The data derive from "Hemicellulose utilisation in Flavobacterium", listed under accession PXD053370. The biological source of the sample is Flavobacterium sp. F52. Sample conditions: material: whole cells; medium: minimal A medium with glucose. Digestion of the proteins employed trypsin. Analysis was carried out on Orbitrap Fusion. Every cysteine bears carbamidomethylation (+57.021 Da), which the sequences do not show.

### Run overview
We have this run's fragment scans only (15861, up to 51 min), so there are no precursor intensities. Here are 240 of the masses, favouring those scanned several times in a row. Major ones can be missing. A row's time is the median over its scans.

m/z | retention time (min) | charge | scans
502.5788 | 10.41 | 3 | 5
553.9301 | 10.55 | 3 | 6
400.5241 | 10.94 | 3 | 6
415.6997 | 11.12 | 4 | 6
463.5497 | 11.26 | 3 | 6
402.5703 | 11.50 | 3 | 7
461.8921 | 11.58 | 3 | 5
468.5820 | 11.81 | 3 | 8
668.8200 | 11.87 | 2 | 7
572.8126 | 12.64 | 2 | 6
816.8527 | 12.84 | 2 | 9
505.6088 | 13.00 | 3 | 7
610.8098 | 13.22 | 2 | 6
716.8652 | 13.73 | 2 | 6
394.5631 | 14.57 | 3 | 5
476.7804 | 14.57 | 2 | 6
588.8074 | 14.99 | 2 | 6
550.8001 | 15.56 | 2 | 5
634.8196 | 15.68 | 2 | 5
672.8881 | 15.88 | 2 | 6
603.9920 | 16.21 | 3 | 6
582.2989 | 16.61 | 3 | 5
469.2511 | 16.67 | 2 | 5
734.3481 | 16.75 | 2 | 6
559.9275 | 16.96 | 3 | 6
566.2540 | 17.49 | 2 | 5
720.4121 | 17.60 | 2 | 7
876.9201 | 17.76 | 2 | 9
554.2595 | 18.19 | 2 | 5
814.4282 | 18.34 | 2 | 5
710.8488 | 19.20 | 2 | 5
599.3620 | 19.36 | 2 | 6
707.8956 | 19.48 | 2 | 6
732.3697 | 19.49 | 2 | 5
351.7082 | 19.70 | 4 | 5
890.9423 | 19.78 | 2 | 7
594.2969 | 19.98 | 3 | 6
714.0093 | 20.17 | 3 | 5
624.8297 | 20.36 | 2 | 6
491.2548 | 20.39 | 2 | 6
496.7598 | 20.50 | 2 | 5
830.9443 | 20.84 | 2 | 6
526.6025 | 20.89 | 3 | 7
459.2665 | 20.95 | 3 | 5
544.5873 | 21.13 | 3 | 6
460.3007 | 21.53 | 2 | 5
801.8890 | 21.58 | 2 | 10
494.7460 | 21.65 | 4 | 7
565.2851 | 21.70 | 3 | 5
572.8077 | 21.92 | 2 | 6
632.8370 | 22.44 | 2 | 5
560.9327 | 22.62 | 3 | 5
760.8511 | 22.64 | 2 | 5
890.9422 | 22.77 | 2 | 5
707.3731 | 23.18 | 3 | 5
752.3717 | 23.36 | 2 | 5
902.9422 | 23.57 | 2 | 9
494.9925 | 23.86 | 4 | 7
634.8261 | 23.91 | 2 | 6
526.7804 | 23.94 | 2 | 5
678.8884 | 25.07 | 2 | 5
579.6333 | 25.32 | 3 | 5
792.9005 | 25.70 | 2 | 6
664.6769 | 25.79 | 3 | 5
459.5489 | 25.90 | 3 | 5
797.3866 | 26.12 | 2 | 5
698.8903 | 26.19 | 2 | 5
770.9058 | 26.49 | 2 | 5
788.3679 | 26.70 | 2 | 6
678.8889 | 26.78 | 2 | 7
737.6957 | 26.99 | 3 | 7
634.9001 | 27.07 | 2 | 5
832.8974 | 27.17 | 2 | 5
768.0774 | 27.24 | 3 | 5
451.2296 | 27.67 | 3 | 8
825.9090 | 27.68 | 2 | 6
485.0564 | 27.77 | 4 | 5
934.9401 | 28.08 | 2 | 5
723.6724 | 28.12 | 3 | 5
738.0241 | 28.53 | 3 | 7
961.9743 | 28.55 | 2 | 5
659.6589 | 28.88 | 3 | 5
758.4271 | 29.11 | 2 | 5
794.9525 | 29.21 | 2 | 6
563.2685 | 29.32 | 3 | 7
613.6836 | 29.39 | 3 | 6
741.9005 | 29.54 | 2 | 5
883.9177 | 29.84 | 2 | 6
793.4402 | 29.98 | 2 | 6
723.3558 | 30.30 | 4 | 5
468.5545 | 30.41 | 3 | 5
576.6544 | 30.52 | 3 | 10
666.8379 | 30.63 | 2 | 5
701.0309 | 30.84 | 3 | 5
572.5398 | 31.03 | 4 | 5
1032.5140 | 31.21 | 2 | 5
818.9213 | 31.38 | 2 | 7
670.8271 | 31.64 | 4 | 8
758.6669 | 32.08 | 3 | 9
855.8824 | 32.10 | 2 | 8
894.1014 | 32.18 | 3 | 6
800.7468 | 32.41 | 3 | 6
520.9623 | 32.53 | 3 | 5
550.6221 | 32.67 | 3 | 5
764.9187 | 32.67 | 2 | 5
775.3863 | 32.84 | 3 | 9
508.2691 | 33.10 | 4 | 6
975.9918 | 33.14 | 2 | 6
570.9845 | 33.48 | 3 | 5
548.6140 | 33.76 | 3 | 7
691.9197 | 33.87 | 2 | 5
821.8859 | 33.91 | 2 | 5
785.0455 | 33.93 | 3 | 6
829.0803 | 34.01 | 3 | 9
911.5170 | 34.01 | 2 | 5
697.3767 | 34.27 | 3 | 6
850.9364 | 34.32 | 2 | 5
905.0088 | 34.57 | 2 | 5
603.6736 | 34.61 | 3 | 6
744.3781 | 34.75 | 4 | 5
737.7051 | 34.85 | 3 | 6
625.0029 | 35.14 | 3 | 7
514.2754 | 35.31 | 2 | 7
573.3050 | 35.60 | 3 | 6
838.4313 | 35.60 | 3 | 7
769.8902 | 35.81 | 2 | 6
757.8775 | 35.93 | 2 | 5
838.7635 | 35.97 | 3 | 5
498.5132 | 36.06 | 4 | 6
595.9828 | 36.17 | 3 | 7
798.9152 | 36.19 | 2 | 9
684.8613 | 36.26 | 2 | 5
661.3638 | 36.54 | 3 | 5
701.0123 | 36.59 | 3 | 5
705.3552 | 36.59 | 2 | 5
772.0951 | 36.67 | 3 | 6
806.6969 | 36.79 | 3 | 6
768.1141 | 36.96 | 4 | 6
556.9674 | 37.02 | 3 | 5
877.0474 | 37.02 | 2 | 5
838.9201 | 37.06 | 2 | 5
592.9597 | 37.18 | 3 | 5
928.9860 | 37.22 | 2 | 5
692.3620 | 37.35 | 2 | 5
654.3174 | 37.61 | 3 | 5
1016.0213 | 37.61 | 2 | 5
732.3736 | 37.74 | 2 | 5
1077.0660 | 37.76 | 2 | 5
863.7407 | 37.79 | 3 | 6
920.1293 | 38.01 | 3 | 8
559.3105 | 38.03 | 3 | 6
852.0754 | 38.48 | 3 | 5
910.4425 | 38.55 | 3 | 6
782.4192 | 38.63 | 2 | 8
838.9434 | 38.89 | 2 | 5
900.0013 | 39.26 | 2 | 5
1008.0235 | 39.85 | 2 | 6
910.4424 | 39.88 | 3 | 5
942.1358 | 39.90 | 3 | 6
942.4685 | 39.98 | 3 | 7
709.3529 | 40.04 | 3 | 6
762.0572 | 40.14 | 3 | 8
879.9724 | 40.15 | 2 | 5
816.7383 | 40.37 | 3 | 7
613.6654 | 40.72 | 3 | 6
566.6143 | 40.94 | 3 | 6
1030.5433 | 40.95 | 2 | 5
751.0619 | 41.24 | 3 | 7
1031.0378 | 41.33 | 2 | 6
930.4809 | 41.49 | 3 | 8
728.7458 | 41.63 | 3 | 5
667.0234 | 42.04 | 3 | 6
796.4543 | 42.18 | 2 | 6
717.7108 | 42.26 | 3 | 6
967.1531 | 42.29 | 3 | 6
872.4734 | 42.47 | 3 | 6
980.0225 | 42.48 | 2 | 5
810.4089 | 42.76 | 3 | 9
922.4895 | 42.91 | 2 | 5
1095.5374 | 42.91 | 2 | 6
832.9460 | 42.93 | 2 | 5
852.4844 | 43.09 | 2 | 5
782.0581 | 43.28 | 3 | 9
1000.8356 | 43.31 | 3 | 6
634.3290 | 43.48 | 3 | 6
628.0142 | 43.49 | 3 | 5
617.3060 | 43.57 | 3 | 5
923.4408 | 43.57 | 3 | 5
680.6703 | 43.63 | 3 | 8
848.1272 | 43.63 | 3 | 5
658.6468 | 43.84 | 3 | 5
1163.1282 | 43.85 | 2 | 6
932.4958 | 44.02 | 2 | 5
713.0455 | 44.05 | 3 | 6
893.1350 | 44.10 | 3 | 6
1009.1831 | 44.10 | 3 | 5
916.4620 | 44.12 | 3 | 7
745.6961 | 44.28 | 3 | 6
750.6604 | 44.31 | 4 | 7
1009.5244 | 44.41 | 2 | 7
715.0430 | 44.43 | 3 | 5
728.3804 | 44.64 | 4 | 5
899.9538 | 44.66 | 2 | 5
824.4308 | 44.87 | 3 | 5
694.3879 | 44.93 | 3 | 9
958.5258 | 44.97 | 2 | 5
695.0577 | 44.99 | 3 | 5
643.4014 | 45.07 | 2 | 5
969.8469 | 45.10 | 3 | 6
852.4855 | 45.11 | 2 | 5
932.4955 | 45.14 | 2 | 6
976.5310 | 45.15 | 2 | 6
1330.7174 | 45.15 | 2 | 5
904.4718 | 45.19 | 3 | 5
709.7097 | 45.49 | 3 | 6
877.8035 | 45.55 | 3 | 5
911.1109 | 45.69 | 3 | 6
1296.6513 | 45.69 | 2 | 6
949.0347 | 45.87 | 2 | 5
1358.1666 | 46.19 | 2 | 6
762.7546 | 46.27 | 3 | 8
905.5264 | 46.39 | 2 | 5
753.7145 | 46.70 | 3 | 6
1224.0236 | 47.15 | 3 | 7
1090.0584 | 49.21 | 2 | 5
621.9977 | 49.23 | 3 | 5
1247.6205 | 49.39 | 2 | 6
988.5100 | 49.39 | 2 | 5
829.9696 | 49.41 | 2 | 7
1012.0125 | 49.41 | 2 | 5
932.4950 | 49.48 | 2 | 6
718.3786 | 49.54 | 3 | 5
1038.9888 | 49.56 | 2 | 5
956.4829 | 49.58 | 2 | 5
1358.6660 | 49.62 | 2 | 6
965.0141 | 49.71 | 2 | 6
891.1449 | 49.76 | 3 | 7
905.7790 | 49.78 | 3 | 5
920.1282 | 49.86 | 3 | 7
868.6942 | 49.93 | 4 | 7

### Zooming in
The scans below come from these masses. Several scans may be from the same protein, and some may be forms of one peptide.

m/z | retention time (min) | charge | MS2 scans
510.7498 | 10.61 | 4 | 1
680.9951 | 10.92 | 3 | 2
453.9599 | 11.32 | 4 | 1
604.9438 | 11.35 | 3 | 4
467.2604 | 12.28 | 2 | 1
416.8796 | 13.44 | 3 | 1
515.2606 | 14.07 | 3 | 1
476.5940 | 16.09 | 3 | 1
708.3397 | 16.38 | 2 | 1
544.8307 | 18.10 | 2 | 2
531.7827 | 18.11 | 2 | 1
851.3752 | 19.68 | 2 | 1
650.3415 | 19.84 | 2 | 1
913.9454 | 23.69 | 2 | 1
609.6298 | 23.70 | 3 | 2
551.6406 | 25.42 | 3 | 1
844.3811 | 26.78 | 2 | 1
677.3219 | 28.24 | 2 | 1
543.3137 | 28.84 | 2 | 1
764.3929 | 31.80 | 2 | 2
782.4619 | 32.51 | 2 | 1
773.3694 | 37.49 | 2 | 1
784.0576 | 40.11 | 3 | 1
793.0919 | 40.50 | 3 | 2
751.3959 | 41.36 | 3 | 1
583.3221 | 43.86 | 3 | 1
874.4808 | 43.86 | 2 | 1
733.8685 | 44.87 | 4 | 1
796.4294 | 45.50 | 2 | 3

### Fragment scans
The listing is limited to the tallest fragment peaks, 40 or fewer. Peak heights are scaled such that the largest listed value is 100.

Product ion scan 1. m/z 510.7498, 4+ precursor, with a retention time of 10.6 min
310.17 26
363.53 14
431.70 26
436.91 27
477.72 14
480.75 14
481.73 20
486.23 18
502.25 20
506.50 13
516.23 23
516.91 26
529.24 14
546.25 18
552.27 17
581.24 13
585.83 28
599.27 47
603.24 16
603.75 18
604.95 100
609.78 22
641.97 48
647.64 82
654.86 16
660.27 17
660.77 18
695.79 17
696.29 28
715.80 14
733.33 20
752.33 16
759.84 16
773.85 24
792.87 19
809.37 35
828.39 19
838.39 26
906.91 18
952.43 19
Assignments: 310.17 is y(2), 363.53 is b(11)^3, 480.75 is b(10)^2, 506.50 is prec-NH3^4, 516.23 is b(15)^3, 604.95 is y(17)^3, 647.64 is y(18)^3, 773.85 is b(15)^2, 809.37 is b(16)^2, 838.39 is y(7), 906.91 is y(17)^2, 952.43 is y(8)
Putative peptide: VKGTASHAAHQNDDNALYK, 99%
From: Succinyl-diaminopimelate desuccinylase (dapE, A0AAC9GLL2, Flavobacterium anhuiense)

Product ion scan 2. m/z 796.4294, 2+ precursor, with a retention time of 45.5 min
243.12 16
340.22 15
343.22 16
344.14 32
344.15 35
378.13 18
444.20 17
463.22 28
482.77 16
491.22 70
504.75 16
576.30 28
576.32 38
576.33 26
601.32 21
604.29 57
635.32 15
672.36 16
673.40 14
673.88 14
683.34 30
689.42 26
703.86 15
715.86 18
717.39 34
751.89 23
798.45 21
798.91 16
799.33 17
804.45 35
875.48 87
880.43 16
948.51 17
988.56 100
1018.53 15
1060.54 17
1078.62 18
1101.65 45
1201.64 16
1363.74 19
Assignments: 344.15 is b(3), 378.13 is DDF internal, 463.22 is a(4), 491.22 is b(4), 576.30 is a(5), 576.33 is y(5), 604.29 is b(5), 689.42 is y(6), 717.39 is b(6), 804.45 is y(7), 875.48 is y(8), 988.56 is y(9), 1101.65 is y(10), 1363.74 is y(12)
Putative peptide: LDDFLLADILNTTK, 99%
From: Magnesium transport protein CorA (corA, A0ABY0LG41, Flavobacterium anhuiense)

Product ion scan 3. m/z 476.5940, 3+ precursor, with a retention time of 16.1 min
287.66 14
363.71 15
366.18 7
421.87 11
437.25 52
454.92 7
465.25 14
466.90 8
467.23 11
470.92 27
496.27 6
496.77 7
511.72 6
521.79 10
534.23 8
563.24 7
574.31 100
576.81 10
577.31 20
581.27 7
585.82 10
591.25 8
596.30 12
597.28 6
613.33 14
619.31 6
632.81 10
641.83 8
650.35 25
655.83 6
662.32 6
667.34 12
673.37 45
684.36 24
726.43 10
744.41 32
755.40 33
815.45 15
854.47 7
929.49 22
Assignments: 287.66 is y(4)^2, 437.25 is y(3), 465.25 is y(8)^2, 470.92 is prec-NH3^3, 496.27 is b(9)^2, 496.77 is b(9)^2 isotope, 521.79 is y(9)^2, 574.31 is y(4), 577.31 is y(10)-NH3^2, 585.82 is y(10)^2, 596.30 is b(5)-NH3, 613.33 is b(5), 641.83 is y(11)-NH3^2, 650.35 is y(11)^2, 667.34 is b(6)-NH3, 673.37 is y(5), 684.36 is b(6), 744.41 is y(6), 755.40 is b(7), 815.45 is y(7), 854.47 is b(8), 929.49 is y(8)
Putative peptide: KEQLNAAVHVYR, 99%
From: Toluene efflux pump outer membrane protein TtgF (ttgF, A0AAC9D3H8, Flavobacterium anhuiense)

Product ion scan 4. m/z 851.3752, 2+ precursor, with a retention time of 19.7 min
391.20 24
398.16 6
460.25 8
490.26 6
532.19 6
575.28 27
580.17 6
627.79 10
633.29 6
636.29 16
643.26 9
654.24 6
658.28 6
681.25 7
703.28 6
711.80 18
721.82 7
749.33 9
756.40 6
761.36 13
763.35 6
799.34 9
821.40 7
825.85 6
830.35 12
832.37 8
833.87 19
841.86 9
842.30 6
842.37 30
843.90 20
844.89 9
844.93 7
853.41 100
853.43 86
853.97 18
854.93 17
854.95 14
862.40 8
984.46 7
Assignments: 460.25 is y(4), 575.28 is y(5), 703.28 is b(7), 761.36 is y(6), 842.37 is prec-H2O^2, 862.40 is y(7)
Putative peptide: DNTTGVDHTWN(+0.98)GVER, 80%

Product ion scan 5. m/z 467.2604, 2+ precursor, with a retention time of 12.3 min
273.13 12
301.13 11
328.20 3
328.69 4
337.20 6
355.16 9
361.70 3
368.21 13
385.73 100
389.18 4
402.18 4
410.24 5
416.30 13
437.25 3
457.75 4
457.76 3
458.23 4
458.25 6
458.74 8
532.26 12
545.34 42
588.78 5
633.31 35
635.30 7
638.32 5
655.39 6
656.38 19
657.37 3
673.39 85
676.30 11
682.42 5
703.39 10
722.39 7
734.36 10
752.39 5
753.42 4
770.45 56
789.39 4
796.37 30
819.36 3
Assignments: 328.20 is y(5)-H2O^2, 328.69 is y(5)-NH3^2, 337.20 is y(5)^2, 355.16 is PQE internal, 385.73 is y(6)^2, 389.18 is b(3), 416.30 is y(3), 458.25 is prec-H2O^2, 458.74 is prec-NH3^2, 545.34 is y(4), 655.39 is y(5)-H2O, 656.38 is y(5)-NH3, 673.39 is y(5), 753.42 is y(6)-NH3, 770.45 is y(6)
Putative peptide: YPQEIKR, 99%
From: Toluene efflux pump outer membrane protein TtgF (ttgF, A0AAC9D3H8, Flavobacterium anhuiense)

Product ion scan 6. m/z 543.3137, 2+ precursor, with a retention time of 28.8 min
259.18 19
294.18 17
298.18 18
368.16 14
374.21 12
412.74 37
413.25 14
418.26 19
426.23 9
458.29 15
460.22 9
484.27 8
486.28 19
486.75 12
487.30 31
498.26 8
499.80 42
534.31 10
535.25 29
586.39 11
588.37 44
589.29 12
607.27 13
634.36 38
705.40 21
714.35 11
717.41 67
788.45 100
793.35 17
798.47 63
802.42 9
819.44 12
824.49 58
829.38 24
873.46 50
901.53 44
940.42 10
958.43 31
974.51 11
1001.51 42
Assignments: 298.18 is b(3), 418.26 is y(4), 498.26 is b(5), 499.80 is y(10)^2, 534.31 is prec-H2O^2, 588.37 is y(6), 717.41 is y(7), 788.45 is y(8), 901.53 is y(9)
Putative peptide: SPLAEGILASK, 99%
From: protein-tyrosine-phosphatase (SAMN02927916_3087, A0ABY0LW94, Flavobacterium anhuiense)

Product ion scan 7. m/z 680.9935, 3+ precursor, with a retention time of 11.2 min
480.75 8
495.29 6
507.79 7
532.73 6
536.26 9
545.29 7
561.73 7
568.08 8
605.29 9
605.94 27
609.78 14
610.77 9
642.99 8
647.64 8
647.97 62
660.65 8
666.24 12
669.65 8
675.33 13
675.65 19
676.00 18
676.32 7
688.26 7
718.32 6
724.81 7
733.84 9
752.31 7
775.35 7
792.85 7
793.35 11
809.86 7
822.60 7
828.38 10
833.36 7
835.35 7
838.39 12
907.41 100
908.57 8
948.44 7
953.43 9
Relative to scan 1, the neutral mass is about 0.99 Da heavier. Recurring here: that scan's b(10)^2 and y(7). Shifted by that mass, divided by the ion's charge: that scan's b(16)^2 to 809.86, y(8) to 953.43, y(17)^2 to 907.41, y(18)^3 to 647.97.
Assignments: 480.75 is b(10)^2, 532.73 is y(9)-NH3^2, 536.26 is b(11)-NH3^2, 609.78 is y(10)^2, 647.97 is y(18)^3, 675.33 is prec-NH3^3, 792.85 is y(14)^2, 793.35 is y(14)^2 isotope, 809.86 is b(16)^2, 828.38 is y(15)^2, 838.39 is y(7), 907.41 is y(17)^2, 953.43 is y(8)
Putative peptide: VKGTASHAAHQN(+0.98)DDNALYK, 80%; else VKGTASHAAHQNDDN(+0.98)ALYK, 5%
From: Succinyl-diaminopimelate desuccinylase (dapE, A0AAC9GLL2, Flavobacterium anhuiense)

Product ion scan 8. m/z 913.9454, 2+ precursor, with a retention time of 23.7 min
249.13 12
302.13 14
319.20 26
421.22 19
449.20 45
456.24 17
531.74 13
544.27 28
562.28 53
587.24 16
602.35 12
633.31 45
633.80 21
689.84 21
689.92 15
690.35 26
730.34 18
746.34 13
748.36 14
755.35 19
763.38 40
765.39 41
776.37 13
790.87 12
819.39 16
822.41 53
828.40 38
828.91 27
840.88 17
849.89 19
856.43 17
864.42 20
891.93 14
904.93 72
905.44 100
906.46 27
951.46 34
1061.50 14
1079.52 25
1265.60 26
Assignments: 302.13 is b(3), 319.20 is y(3), 449.20 is b(4), 531.74 is y(10)-NH3^2, 544.27 is b(5)-H2O, 562.28 is b(5), 633.31 is y(11)^2, 689.84 is y(12)^2, 690.35 is y(12)^2 isotope, 730.34 is b(6)-H2O, 746.34 is b(13)-NH3^2, 748.36 is b(6), 763.38 is y(13)^2, 765.39 is y(7), 819.39 is y(14)-NH3^2, 822.41 is y(8), 840.88 is b(15)^2, 904.93 is prec-H2O^2, 905.44 is prec-NH3^2, 951.46 is y(9), 1061.50 is y(10)-H2O, 1079.52 is y(10), 1265.60 is y(11)
Putative peptide: TAEFLWQEGHTAHATK, 99%
From: Proline--tRNA ligase (proS, A0A444W486, Flavobacterium anhuiense)

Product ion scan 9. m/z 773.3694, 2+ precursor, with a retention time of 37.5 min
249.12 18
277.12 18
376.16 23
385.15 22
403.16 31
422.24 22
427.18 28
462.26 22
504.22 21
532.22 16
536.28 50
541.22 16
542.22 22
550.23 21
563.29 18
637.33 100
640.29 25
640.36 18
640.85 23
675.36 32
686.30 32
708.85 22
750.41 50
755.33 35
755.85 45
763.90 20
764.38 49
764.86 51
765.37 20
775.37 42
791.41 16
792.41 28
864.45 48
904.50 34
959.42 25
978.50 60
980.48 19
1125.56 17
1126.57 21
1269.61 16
Assignments: 249.12 is a(2), 277.12 is b(2), 376.16 is FNN internal, 403.16 is b(4)-H2O, 422.24 is y(3), 536.28 is y(4), 550.23 is b(5)-H2O, 563.29 is y(9)^2, 637.33 is y(5), 708.85 is y(12)^2, 750.41 is y(6), 764.86 is prec-NH3^2, 864.45 is y(7), 978.50 is y(8), 1125.56 is y(9), 1126.57 is y(9) isotope, 1269.61 is y(11)
Putative peptide: EFGSFNNLTNQFK, 99%
From: Superoxide dismutase (NU08_3851, A0A444VTY1, Flavobacterium anhuiense)

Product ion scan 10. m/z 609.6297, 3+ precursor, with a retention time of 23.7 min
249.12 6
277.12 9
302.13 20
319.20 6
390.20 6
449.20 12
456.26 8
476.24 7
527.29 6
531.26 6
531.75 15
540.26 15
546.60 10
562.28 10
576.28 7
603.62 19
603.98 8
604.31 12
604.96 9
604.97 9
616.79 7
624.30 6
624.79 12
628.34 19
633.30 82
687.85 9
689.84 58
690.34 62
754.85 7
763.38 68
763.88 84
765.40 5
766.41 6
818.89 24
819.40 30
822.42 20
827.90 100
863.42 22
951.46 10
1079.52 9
Same neutral mass as scan 8, in a different charge state and at about the same time. The peaks in common include scan 8's y(3), y(7), y(8), y(9), y(10), y(11)^2, y(12)^2 and y(13)^2.
Assignments: 249.12 is EF-CO internal, 277.12 is EF internal, 302.13 is b(3), 319.20 is y(3), 390.20 is EFL internal, 449.20 is b(4), 456.26 is y(4), 476.24 is y(9)^2, 527.29 is y(5), 531.26 is y(10)-H2O^2, 531.75 is y(10)-NH3^2, 540.26 is y(10)^2, 562.28 is b(5), 576.28 is EFLW internal, 603.62 is prec-H2O^3, 624.30 is y(11)-H2O^2, 624.79 is y(11)-NH3^2, 628.34 is y(6), 633.30 is y(11)^2, 689.84 is y(12)^2, 690.34 is y(12)^2 isotope, 754.85 is b(13)^2, 763.38 is y(13)^2, 763.88 is y(13)^2 isotope, 765.40 is y(7), 818.89 is y(14)-H2O^2, 819.40 is y(14)-NH3^2, 822.42 is y(8), 827.90 is y(14)^2, 863.42 is y(15)^2, 951.46 is y(9), 1079.52 is y(10)
Putative peptide: TAEFLWQEGHTAHATK, 99%
From: Proline--tRNA ligase (proS, A0A444W486, Flavobacterium anhuiense)

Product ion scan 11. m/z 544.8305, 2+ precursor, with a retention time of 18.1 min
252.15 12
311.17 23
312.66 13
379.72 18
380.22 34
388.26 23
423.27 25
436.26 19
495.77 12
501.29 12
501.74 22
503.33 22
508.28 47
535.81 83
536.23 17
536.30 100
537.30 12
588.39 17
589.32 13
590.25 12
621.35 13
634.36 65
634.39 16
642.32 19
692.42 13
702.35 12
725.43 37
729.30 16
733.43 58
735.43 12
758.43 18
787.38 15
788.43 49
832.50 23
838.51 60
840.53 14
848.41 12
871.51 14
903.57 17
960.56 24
Assignments: 379.72 is b(7)^2, 388.26 is y(4), 436.26 is b(8)^2, 501.29 is b(4), 725.43 is y(7), 758.43 is b(7), 838.51 is y(8), 871.51 is b(8)
Putative peptide: HILHSLGIAK, 99%
From: Ribosomal RNA small subunit methyltransferase G (rsmG, A0A444W1W3, Flavobacterium anhuiense)
Apparently also in the isolation window: QGAVVMSLKR (2+), giving 503.33 is y(4), 634.36 is y(5), 733.43 is y(6), 832.50 is y(7), 960.56 is y(9)

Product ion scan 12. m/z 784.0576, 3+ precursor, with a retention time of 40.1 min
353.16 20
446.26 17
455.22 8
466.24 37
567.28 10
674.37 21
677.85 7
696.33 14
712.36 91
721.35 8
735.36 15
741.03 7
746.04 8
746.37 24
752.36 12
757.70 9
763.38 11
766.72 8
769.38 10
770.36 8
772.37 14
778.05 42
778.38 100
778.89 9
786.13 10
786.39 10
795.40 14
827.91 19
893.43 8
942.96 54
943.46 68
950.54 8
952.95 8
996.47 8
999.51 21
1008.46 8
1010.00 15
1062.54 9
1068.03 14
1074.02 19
Assignments: 353.16 is b(3), 446.26 is y(4), 455.22 is b(8)^2, 466.24 is b(4), 567.28 is b(5), 674.37 is y(6), 677.85 is y(11)^2, 696.33 is b(6), 712.36 is y(12)-H2O^2, 721.35 is y(12)^2, 746.04 is y(19)^3, 769.38 is y(13)-H2O^2, 778.05 is prec-H2O^3, 778.38 is y(13)^2, 795.40 is b(7), 827.91 is y(14)^2, 942.96 is y(16)^2, 943.46 is y(16)^2 isotope, 952.95 is b(16)^2, 996.47 is b(9), 999.51 is y(17)^2, 1068.03 is y(18)^2, 1074.02 is b(18)^2
Putative peptide: NTHITEVNSFEEFKEVLEGK, 99%
From: a variant or close relative of Proline--tRNA ligase (proS, A0A444W486, Flavobacterium anhuiense)

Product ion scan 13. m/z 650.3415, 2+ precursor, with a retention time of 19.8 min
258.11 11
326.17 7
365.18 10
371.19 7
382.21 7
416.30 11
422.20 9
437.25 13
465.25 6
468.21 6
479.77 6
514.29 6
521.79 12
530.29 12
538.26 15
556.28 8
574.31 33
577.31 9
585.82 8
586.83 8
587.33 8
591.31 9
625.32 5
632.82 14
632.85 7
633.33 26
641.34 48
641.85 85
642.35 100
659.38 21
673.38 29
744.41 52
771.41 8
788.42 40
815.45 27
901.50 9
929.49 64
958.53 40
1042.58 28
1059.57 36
Against scan 3, this peptide measures about 128.09 Da lighter. The peaks in common include scan 3's y(4), y(5), y(6), y(7), y(8), y(8)^2, y(9)^2 and y(10)^2. Moved by the same mass: scan 3's b(6) to 556.28 (b(5) here).
Assignments: 258.11 is b(2), 371.19 is b(3), 437.25 is y(3), 465.25 is y(8)^2, 468.21 is b(4)-NH3, 521.79 is y(9)^2, 538.26 is b(5)-H2O, 556.28 is b(5), 574.31 is y(4), 577.31 is y(10)-NH3^2, 585.82 is y(10)^2, 641.34 is prec-H2O^2, 673.38 is y(5), 744.41 is y(6), 815.45 is y(7), 929.49 is y(8), 1042.58 is y(9)
Putative peptide: EQLNAAVHVYR, 99%
From: Toluene efflux pump outer membrane protein TtgF (ttgF, A0AAC9D3H8, Flavobacterium anhuiense)
Apparently also in the isolation window: QLTGLEQDKLR (2+), giving 416.30 is y(3), 659.38 is y(5), 788.42 is y(6), 901.50 is y(7), 958.53 is y(8), 1059.57 is y(9)

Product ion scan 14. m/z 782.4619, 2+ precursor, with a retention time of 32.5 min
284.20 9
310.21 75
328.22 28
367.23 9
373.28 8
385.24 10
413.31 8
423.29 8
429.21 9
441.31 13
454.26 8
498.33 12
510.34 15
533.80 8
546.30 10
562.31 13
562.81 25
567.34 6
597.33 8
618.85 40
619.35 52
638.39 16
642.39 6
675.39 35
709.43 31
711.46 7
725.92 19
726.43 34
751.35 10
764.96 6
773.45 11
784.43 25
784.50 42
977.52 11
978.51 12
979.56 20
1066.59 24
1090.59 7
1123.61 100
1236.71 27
Assignments: 310.21 is b(3)-H2O, 328.22 is b(3), 373.28 is y(3), 385.24 is TIIG internal, 413.31 is a(4), 423.29 is b(4)-H2O, 441.31 is b(4), 498.33 is b(5), 510.34 is y(4), 533.80 is y(10)^2, 562.31 is y(11)^2, 567.34 is b(6)-H2O, 618.85 is y(12)^2, 619.35 is y(12)^2 isotope, 638.39 is y(5), 675.39 is y(13)^2, 709.43 is y(6), 725.92 is y(14)^2, 773.45 is prec-H2O^2, 979.56 is y(9), 1066.59 is y(10), 1123.61 is y(11), 1236.71 is y(12)
Putative peptide: LTIIGSGNVAQHLIK, 50%; else ITIIGSGNVAQHLIK, 50%
From: Predicted oxidoreductase, contains short-chain dehydrogenase (SDR) and DUF2520 domains (SAMN02927916_1940, A0ABY0LMS2, Flavobacterium anhuiense)

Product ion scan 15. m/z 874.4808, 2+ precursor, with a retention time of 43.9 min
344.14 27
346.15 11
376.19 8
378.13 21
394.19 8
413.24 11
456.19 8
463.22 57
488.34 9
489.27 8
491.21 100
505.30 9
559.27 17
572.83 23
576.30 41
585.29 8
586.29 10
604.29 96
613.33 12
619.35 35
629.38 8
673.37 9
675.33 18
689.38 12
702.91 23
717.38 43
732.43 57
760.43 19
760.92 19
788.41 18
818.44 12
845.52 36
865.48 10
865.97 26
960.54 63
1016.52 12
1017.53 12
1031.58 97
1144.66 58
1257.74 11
Against scan 2, this peptide measures about 156.10 Da heavier. The peaks in common include that scan's b(3), b(4), b(5) and b(6). Shifted by that mass: scan 2's y(5) to 732.43 (y(6) here), y(6) to 845.52 (y(7) here), y(7) to 960.54 (y(8) here), y(8) to 1031.58 (y(9) here), y(9) to 1144.66 (y(10) here).
Assignments: 344.14 is b(3), 376.19 is DFL internal, 378.13 is DDF internal, 413.24 is LLAD internal, 463.22 is a(4), 489.27 is DFLL internal, 491.21 is b(4), 505.30 is y(4), 572.83 is y(10)^2, 576.30 is a(5), 586.29 is b(5)-H2O, 604.29 is b(5), 619.35 is y(5), 629.38 is y(11)^2, 689.38 is a(6), 702.91 is y(12)^2, 717.38 is b(6), 732.43 is y(6), 760.43 is y(13)^2, 760.92 is y(13)^2 isotope, 788.41 is b(7), 845.52 is y(7), 865.48 is prec-H2O^2, 865.97 is prec-NH3^2, 960.54 is y(8), 1016.52 is b(9), 1017.53 is b(9) isotope, 1031.58 is y(9), 1144.66 is y(10), 1257.74 is y(11)
Putative peptide: LDDFLLADILNTTKR, 99%
From: Magnesium transport protein CorA (corA, A0ABY0LG41, Flavobacterium anhuiense)

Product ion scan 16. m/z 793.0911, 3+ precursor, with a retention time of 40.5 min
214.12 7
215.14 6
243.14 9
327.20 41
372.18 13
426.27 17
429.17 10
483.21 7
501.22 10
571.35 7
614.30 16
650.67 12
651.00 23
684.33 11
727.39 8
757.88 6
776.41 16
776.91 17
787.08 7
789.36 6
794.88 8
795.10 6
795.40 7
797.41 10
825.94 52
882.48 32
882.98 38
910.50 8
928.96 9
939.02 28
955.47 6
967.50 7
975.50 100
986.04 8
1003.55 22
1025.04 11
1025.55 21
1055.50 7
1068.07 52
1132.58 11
Assignments: 215.14 is a(2), 243.14 is b(2), 372.18 is b(3), 483.21 is b(4)-H2O, 501.22 is b(4), 614.30 is b(5), 684.33 is y(5), 727.39 is b(6), 776.41 is y(13)^2, 776.91 is y(13)^2 isotope, 787.08 is prec-H2O^3, 797.41 is y(6), 825.94 is y(14)^2, 882.48 is y(15)^2, 882.98 is y(15)^2 isotope, 910.50 is y(7), 939.02 is y(16)^2, 975.50 is b(17)-NH3^2, 1003.55 is y(17)^2, 1025.55 is b(18)-H2O^2, 1068.07 is y(18)^2, 1132.58 is y(19)^2
Putative peptide: LEEELIVRPTSEAIIWSTYK, 99%
From: Proline--tRNA ligase (proS, A0A444W486, Flavobacterium anhuiense)

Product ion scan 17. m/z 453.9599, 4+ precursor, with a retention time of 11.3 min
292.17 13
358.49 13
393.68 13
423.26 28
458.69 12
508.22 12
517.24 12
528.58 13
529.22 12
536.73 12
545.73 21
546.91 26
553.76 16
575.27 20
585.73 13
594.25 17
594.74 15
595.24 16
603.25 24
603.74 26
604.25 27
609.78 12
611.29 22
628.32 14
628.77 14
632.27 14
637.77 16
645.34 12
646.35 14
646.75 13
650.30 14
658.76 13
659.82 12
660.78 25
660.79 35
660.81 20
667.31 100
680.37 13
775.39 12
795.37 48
Assignments: 292.17 is y(2)-H2O, 423.26 is y(3), 528.58 is y(14)^3, 536.73 is b(11)-H2O^2, 545.73 is b(11)^2, 594.25 is b(12)-H2O^2, 594.74 is b(12)-NH3^2, 595.24 is b(12)-NH3^2 isotope, 603.25 is b(12)^2
Putative peptide: GTASHAAHQNDDNALYK, 90%
From: Succinyl-diaminopimelate desuccinylase (dapE, A0AAC9GLL2, Flavobacterium anhuiense)

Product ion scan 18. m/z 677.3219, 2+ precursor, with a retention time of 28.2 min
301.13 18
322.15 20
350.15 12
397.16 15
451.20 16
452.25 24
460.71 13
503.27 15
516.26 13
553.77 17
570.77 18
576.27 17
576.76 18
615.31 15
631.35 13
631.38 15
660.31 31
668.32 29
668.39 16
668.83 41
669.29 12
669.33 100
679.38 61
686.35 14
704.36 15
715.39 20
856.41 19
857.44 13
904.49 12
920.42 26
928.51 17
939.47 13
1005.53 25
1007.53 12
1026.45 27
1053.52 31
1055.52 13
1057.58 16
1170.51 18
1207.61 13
Assignments: 301.13 is b(2), 397.16 is b(3)-H2O, 516.26 is y(4), 668.32 is prec-H2O^2, 939.47 is y(7), 1053.52 is y(8)
Putative peptide: HYNYFIFGHR, 90%
From: UDP-2,3-diacylglucosamine hydrolase (SAMN02927916_4256, A0ABY0M2S8, Flavobacterium anhuiense)

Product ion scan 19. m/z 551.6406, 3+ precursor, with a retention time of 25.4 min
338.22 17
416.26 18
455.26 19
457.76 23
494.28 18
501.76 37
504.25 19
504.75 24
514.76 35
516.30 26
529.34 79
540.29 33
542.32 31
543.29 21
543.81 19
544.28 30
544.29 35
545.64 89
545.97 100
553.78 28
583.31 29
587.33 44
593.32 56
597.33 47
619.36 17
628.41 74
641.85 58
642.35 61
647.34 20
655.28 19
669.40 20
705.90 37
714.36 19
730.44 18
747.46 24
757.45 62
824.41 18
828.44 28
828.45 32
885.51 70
Assignments: 416.26 is y(3), 504.25 is b(8)-H2O^2, 504.75 is b(8)-H2O^2 isotope, 529.34 is y(4), 545.64 is prec-H2O^3, 545.97 is prec-NH3^3, 553.78 is b(9)-H2O^2, 587.33 is b(5)-H2O, 593.32 is y(9)^2, 628.41 is y(5), 641.85 is y(10)^2, 642.35 is y(10)^2 isotope, 655.28 is PHYQE internal, 705.90 is y(11)^2, 757.45 is y(6), 885.51 is y(7)
Putative peptide: ELKPHYQEVIQLR, 99%
From: ECF RNA polymerase sigma factor SigW (sigW_6, A0AAC9D2T3, Flavobacterium anhuiense)

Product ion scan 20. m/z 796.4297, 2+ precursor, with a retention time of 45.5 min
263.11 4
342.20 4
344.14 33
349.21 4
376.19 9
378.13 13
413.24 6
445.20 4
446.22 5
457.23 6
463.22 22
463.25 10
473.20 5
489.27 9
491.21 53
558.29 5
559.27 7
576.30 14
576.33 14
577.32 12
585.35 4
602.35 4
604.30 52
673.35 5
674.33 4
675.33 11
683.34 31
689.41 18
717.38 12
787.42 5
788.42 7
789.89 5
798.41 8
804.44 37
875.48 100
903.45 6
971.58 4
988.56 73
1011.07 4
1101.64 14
The same precursor as scan 2 and at about the same time. Recurring here: that scan's b(5), b(6), y(5), y(6), y(7), y(8), y(9) and y(10).
Assignments: 344.14 is b(3), 349.21 is y(3), 376.19 is DFL internal, 378.13 is DDF internal, 446.22 is y(4)-NH3, 463.22 is a(4), 463.25 is y(4), 473.20 is b(4)-H2O, 489.27 is DFLL internal, 491.21 is b(4), 576.30 is a(5), 576.33 is y(5), 604.30 is b(5), 689.41 is y(6), 717.38 is b(6), 787.42 is prec-H2O^2, 788.42 is b(7), 804.44 is y(7), 875.48 is y(8), 903.45 is b(8), 988.56 is y(9), 1101.64 is y(10)
Putative peptide: LDDFLLADILNTTK, 99%
From: Magnesium transport protein CorA (corA, A0ABY0LG41, Flavobacterium anhuiense)

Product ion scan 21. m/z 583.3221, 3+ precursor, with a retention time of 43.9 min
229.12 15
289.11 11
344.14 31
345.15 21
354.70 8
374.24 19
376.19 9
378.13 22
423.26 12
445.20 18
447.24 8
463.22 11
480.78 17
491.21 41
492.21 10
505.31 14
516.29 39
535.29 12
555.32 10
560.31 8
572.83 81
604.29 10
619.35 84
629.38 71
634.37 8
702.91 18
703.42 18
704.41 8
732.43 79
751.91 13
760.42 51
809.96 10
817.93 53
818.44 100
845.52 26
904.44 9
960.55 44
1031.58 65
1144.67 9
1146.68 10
Same neutral mass as scan 15, at another charge and at about the same time. The peaks in common include that scan's y(7), y(8), y(9), y(10), y(10)^2, y(11)^2, y(12)^2 and y(13)^2.
Assignments: 229.12 is b(2), 344.14 is b(3), 374.24 is FLL internal, 376.19 is DFL internal, 378.13 is DDF internal, 423.26 is y(7)^2, 463.22 is a(4), 480.78 is y(8)^2, 491.21 is b(4), 505.31 is y(4), 516.29 is y(9)^2, 572.83 is y(10)^2, 604.29 is b(5), 619.35 is y(5), 629.38 is y(11)^2, 702.91 is y(12)^2, 703.42 is y(12)^2 isotope, 732.43 is y(6), 751.91 is y(13)-NH3^2, 760.42 is y(13)^2, 817.93 is y(14)^2, 818.44 is y(14)^2 isotope, 845.52 is y(7), 960.55 is y(8), 1031.58 is y(9), 1144.67 is y(10)
Putative peptide: LDDFLLADILNTTKR, 99%
From: Magnesium transport protein CorA (corA, A0ABY0LG41, Flavobacterium anhuiense)

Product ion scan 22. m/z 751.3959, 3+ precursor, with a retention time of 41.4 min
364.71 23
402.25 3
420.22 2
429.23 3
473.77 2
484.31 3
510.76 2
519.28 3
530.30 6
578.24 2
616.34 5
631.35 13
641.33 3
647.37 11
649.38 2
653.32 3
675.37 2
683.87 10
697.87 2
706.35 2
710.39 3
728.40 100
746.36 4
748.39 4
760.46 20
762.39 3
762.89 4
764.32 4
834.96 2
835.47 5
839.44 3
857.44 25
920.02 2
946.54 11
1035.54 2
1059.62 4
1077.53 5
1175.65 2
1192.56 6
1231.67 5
Assignments: 364.71 is y(6)^2, 402.25 is y(3), 420.22 is y(7)-H2O^2, 429.23 is y(7)^2, 473.77 is b(7)^2, 484.31 is b(4), 510.76 is y(8)^2, 519.28 is LEYI internal, 530.30 is y(4), 616.34 is b(10)^2, 631.35 is y(5), 647.37 is b(5), 653.32 is y(11)^2, 697.87 is b(11)^2, 710.39 is y(6)-H2O, 728.40 is y(6), 746.36 is y(12)^2, 760.46 is b(6), 762.39 is b(12)^2, 762.89 is b(12)^2 isotope, 839.44 is y(7)-H2O, 857.44 is y(7), 946.54 is b(7), 1059.62 is b(8), 1077.53 is y(9), 1192.56 is y(10), 1231.67 is b(10)
Putative peptide: IKLEYIWLDGYEPTQNLR at M+1, 90%
From: Glutamine synthetase (NU08_3716, A0A444VVB2, Flavobacterium anhuiense)

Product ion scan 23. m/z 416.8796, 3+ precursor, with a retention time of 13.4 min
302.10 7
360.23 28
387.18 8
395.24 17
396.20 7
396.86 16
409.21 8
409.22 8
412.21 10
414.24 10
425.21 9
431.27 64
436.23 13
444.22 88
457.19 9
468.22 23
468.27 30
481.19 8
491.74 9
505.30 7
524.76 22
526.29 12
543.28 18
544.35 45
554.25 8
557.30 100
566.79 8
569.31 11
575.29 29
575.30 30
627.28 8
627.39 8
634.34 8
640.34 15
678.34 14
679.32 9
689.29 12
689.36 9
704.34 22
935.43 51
Assignments: 468.22 is y(8)^2, 505.30 is y(4), 524.76 is y(9)^2, 575.29 is y(10)^2, 634.34 is y(5), 935.43 is y(8)
Putative peptide: VTLGDEEKETK, 99%
From: Aminopeptidase N (NU08_1148, A0A444W3V1, Flavobacterium anhuiense)
Apparently also in the isolation window: RATDLM(+15.99)LAGKR (3+), giving 360.23 is y(3), 431.27 is y(4), 444.22 is b(4), 544.35 is y(5), 557.30 is b(5), 704.34 is b(6)

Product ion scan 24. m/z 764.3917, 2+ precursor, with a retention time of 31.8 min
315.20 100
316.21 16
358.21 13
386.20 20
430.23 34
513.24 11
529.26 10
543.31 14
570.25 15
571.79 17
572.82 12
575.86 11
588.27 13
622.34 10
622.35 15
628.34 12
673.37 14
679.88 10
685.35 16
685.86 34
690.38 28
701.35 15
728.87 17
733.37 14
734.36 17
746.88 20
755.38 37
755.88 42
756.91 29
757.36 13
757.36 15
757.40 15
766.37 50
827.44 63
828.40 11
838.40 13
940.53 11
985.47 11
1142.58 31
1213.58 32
Assignments: 315.20 is y(3), 358.21 is a(4), 386.20 is b(4), 430.23 is y(4), 513.24 is DIHF internal, 543.31 is y(5), 570.25 is b(6)-H2O, 571.79 is y(10)^2, 588.27 is b(6), 628.34 is y(11)^2, 685.35 is y(12)^2, 690.38 is y(6), 701.35 is b(7), 728.87 is y(13)^2, 755.38 is prec-H2O^2, 755.88 is prec-NH3^2, 827.44 is y(7), 838.40 is b(8), 940.53 is y(8), 985.47 is b(9), 1142.58 is y(10), 1213.58 is b(11)
Putative peptide: ASNLSDIHFIDPAK, 99%
From: non-specific protein-tyrosine kinase (SAMN02927916_3607, A0ABY0LZP1, Flavobacterium anhuiense)

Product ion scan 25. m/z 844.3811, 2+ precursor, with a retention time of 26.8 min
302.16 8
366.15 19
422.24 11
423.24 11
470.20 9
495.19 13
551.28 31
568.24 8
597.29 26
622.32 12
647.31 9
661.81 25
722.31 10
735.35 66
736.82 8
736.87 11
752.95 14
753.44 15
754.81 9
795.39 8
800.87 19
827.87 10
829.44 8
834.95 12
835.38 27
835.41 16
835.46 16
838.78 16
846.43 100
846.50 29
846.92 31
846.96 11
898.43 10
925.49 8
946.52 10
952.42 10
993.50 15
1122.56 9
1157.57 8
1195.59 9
Assignments: 366.15 is b(3), 422.24 is y(4), 495.19 is b(4), 551.28 is y(5), 597.29 is y(11)^2, 622.32 is y(6), 661.81 is y(12)^2, 735.35 is y(13)^2, 800.87 is y(14)^2, 835.38 is prec-H2O^2, 952.42 is b(8), 993.50 is y(9), 1122.56 is y(10)
Putative peptide: SMFEAEEKNAEGFAK, 99%
From: Proline--tRNA ligase (proS, A0A444W486, Flavobacterium anhuiense)

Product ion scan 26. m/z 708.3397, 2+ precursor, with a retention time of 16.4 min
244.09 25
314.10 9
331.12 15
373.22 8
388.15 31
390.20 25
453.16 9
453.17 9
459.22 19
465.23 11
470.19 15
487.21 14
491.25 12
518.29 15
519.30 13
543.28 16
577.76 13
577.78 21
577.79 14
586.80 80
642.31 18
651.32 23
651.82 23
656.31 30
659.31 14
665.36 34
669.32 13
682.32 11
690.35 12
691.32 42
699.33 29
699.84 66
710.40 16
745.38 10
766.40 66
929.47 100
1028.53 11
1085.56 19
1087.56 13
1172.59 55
Assignments: 314.10 is b(3)-NH3, 331.12 is b(3), 388.15 is b(4), 390.20 is y(3), 459.22 is a(5), 465.23 is y(7)^2, 470.19 is b(5)-NH3, 487.21 is b(5), 518.29 is y(4), 543.28 is y(9)^2, 577.78 is b(10)^2, 642.31 is y(11)-H2O^2, 651.32 is y(11)^2, 651.82 is y(11)^2 isotope, 665.36 is y(5), 699.33 is prec-H2O^2, 766.40 is y(6), 929.47 is y(7), 1028.53 is y(8), 1085.56 is y(9)
Putative peptide: NDTGVYTFKQDK, 99%
From: Aminopeptidase N (NU08_1148, A0A444W3V1, Flavobacterium anhuiense)

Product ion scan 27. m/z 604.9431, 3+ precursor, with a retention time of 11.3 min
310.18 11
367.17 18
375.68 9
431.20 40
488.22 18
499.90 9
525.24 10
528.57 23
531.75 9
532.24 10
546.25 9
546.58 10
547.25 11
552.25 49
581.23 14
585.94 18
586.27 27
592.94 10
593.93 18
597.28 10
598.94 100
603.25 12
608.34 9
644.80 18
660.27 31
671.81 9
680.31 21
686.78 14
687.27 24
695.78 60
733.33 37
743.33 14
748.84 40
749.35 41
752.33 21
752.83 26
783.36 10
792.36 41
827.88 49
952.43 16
Relative to scan 1, this peptide measures about 227.16 Da lighter. Recurring here: scan 1's y(2) and y(8). Moved by the same mass, divided by the ion's charge: that scan's b(10)^2 to 367.17 (b(8)^2 here), b(15)^2 to 660.27 (b(13)^2 here), b(16)^2 to 695.78 (b(14)^2 here).
Assignments: 310.18 is y(2), 367.17 is b(8)^2, 431.20 is b(9)^2, 488.22 is b(10)^2, 525.24 is b(6), 528.57 is y(14)^3, 532.24 is y(9)-NH3^2, 552.25 is y(15)^3, 585.94 is y(16)^3, 586.27 is y(16)^3 isotope, 598.94 is prec-H2O^3, 603.25 is b(12)^2, 608.34 is y(5), 644.80 is y(11)^2, 660.27 is b(13)^2, 671.81 is y(12)-NH3^2, 680.31 is y(12)^2, 686.78 is b(14)-H2O^2, 687.27 is b(14)-NH3^2, 695.78 is b(14)^2, 733.33 is b(8), 743.33 is b(15)-H2O^2, 748.84 is y(13)^2, 749.35 is y(13)^2 isotope, 752.33 is b(15)^2, 752.83 is b(15)^2 isotope, 783.36 is y(14)-H2O^2, 792.36 is y(14)^2, 827.88 is y(15)^2, 952.43 is y(8)
Putative peptide: GTASHAAHQNDDNALYK, 99%
From: Succinyl-diaminopimelate desuccinylase (dapE, A0AAC9GLL2, Flavobacterium anhuiense)

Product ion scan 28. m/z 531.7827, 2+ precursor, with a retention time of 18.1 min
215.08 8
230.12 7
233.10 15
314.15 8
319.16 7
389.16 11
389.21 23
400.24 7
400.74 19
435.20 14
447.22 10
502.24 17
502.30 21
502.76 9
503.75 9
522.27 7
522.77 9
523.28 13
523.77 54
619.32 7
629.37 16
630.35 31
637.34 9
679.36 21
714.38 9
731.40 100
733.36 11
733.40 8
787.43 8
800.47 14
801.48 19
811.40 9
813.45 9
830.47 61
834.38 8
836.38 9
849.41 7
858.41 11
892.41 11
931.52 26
Assignments: 215.08 is b(2)-H2O, 233.10 is b(2), 314.15 is b(3)-H2O, 389.21 is y(4), 502.30 is y(5), 630.35 is y(6), 714.38 is y(7)-NH3, 731.40 is y(7), 813.45 is y(8)-NH3, 830.47 is y(8), 931.52 is y(9)
Putative peptide: MTVTQINAGK, 99%
From: Succinyl-diaminopimelate desuccinylase (dapE, A0AAC9GLL2, Flavobacterium anhuiense)

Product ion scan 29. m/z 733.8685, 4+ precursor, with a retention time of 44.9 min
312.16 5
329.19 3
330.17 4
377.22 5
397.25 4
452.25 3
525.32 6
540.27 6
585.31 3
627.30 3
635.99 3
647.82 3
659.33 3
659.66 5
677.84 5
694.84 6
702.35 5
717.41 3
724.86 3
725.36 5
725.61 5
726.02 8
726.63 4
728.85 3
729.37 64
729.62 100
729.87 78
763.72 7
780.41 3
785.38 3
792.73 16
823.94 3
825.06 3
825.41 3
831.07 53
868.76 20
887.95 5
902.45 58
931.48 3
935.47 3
Assignments: -
Putative peptide: no peptide assigned

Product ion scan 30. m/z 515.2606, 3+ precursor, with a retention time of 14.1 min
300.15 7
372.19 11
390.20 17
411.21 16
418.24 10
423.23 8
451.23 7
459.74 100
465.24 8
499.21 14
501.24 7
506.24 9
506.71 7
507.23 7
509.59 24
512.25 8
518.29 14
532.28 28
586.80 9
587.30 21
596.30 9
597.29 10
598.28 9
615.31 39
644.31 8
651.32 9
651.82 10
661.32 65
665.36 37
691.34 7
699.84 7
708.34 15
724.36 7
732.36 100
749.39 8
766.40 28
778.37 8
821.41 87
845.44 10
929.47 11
Relative to scan 26, this peptide measures about 128.10 Da heavier. Recurring here: that scan's y(3), y(4), y(5), y(6), y(7), y(7)^2 and y(11)^2. Moved by the same mass: scan 26's b(5) to 615.31 (b(6) here).
Assignments: 372.19 is y(3)-H2O, 390.20 is y(3), 465.24 is y(7)^2, 499.21 is b(5)-NH3, 509.59 is prec-NH3^3, 518.29 is y(4), 598.28 is b(6)-NH3, 615.31 is b(6), 651.32 is y(11)^2, 651.82 is y(11)^2 isotope, 665.36 is y(5), 708.34 is y(12)^2, 766.40 is y(6), 778.37 is b(7), 929.47 is y(7)
Putative peptide: KNDTGVYTFKQDK, 99%
From: Aminopeptidase N (NU08_1148, A0A444W3V1, Flavobacterium anhuiense)

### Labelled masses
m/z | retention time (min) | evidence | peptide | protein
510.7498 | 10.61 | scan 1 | VKGTASHAAHQNDDNALYK | dapE
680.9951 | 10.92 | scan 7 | VKGTASHAAHQN(+0.98)DDNALYK (site uncertain) | dapE
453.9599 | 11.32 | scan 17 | GTASHAAHQNDDNALYK | dapE
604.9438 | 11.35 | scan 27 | GTASHAAHQNDDNALYK | dapE
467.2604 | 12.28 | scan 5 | YPQEIKR | ttgF
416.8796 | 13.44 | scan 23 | VTLGDEEKETK | Aminopeptidase N (A0A444W3V1)
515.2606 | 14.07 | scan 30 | KNDTGVYTFKQDK | Aminopeptidase N (A0A444W3V1)
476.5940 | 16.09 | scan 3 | KEQLNAAVHVYR | ttgF
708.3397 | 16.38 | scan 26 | NDTGVYTFKQDK | Aminopeptidase N (A0A444W3V1)
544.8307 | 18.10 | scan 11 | HILHSLGIAK | rsmG
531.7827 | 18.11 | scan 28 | MTVTQINAGK | dapE
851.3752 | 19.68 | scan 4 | DNTTGVDHTWN(+0.98)GVER (uncertain) | -
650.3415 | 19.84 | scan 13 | EQLNAAVHVYR | ttgF
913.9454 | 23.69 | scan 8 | TAEFLWQEGHTAHATK | proS
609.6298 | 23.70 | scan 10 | TAEFLWQEGHTAHATK | proS
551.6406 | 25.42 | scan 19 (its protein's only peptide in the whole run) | ELKPHYQEVIQLR | ECF RNA polymerase sigma factor SigW (A0AAC9D2T3) (rests on one peptide)
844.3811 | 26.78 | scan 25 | SMFEAEEKNAEGFAK | proS
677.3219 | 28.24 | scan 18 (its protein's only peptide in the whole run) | HYNYFIFGHR | UDP-2,3-diacylglucosamine hydrolase (A0ABY0M2S8) (rests on one peptide)
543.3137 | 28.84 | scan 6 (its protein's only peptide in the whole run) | SPLAEGILASK | protein-tyrosine-phosphatase (A0ABY0LW94) (rests on one peptide)
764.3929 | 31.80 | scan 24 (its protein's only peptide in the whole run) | ASNLSDIHFIDPAK | non-specific protein-tyrosine kinase (A0ABY0LZP1) (rests on one peptide)
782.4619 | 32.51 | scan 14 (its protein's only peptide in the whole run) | LTIIGSGNVAQHLIK (I or L uncertain) | Predicted oxidoreductase, contains short-chain dehydrogenase (SDR) and DUF2520 domains (A0ABY0LMS2) (rests on one peptide)
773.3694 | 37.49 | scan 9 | EFGSFNNLTNQFK | Superoxide dismutase (A0A444VTY1)
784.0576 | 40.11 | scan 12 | NTHITEVNSFEEFKEVLEGK | a variant or close relative of proS
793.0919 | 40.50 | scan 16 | LEEELIVRPTSEAIIWSTYK | proS
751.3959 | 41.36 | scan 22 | IKLEYIWLDGYEPTQNLR at M+1 | Glutamine synthetase (A0A444VVB2)
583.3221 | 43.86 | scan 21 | LDDFLLADILNTTKR | corA
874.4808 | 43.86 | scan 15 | LDDFLLADILNTTKR | corA
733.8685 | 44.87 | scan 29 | not assigned | -
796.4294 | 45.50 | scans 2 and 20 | LDDFLLADILNTTK | corA

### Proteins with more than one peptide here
- Scans 1, 7, 17, 27 and 28: 3 peptides of Succinyl-diaminopimelate desuccinylase (dapE, A0AAC9GLL2, Flavobacterium anhuiense). These scans cover residues 181-199 and 224-233 of its 356 residues.
- Scans 2, 15, 20 and 21: 2 peptides of Magnesium transport protein CorA (corA, A0ABY0LG41, Flavobacterium anhuiense). These scans cover residues 83-97 of its 357 residues.
- Scans 3, 5 and 13: 3 peptides of Toluene efflux pump outer membrane protein TtgF (ttgF, A0AAC9D3H8, Flavobacterium anhuiense). These scans cover residues 271-277 and 465-476 of its 483 residues.
- Scans 8, 10, 12, 16 and 25: 4 peptides of Proline--tRNA ligase (proS, A0A444W486, Flavobacterium anhuiense) or of its close relatives.
- Scans 23, 26 and 30: 3 peptides of Aminopeptidase N (NU08_1148, A0A444W3V1, Flavobacterium anhuiense). These scans cover residues 87-97 and 198-210 of its 615 residues.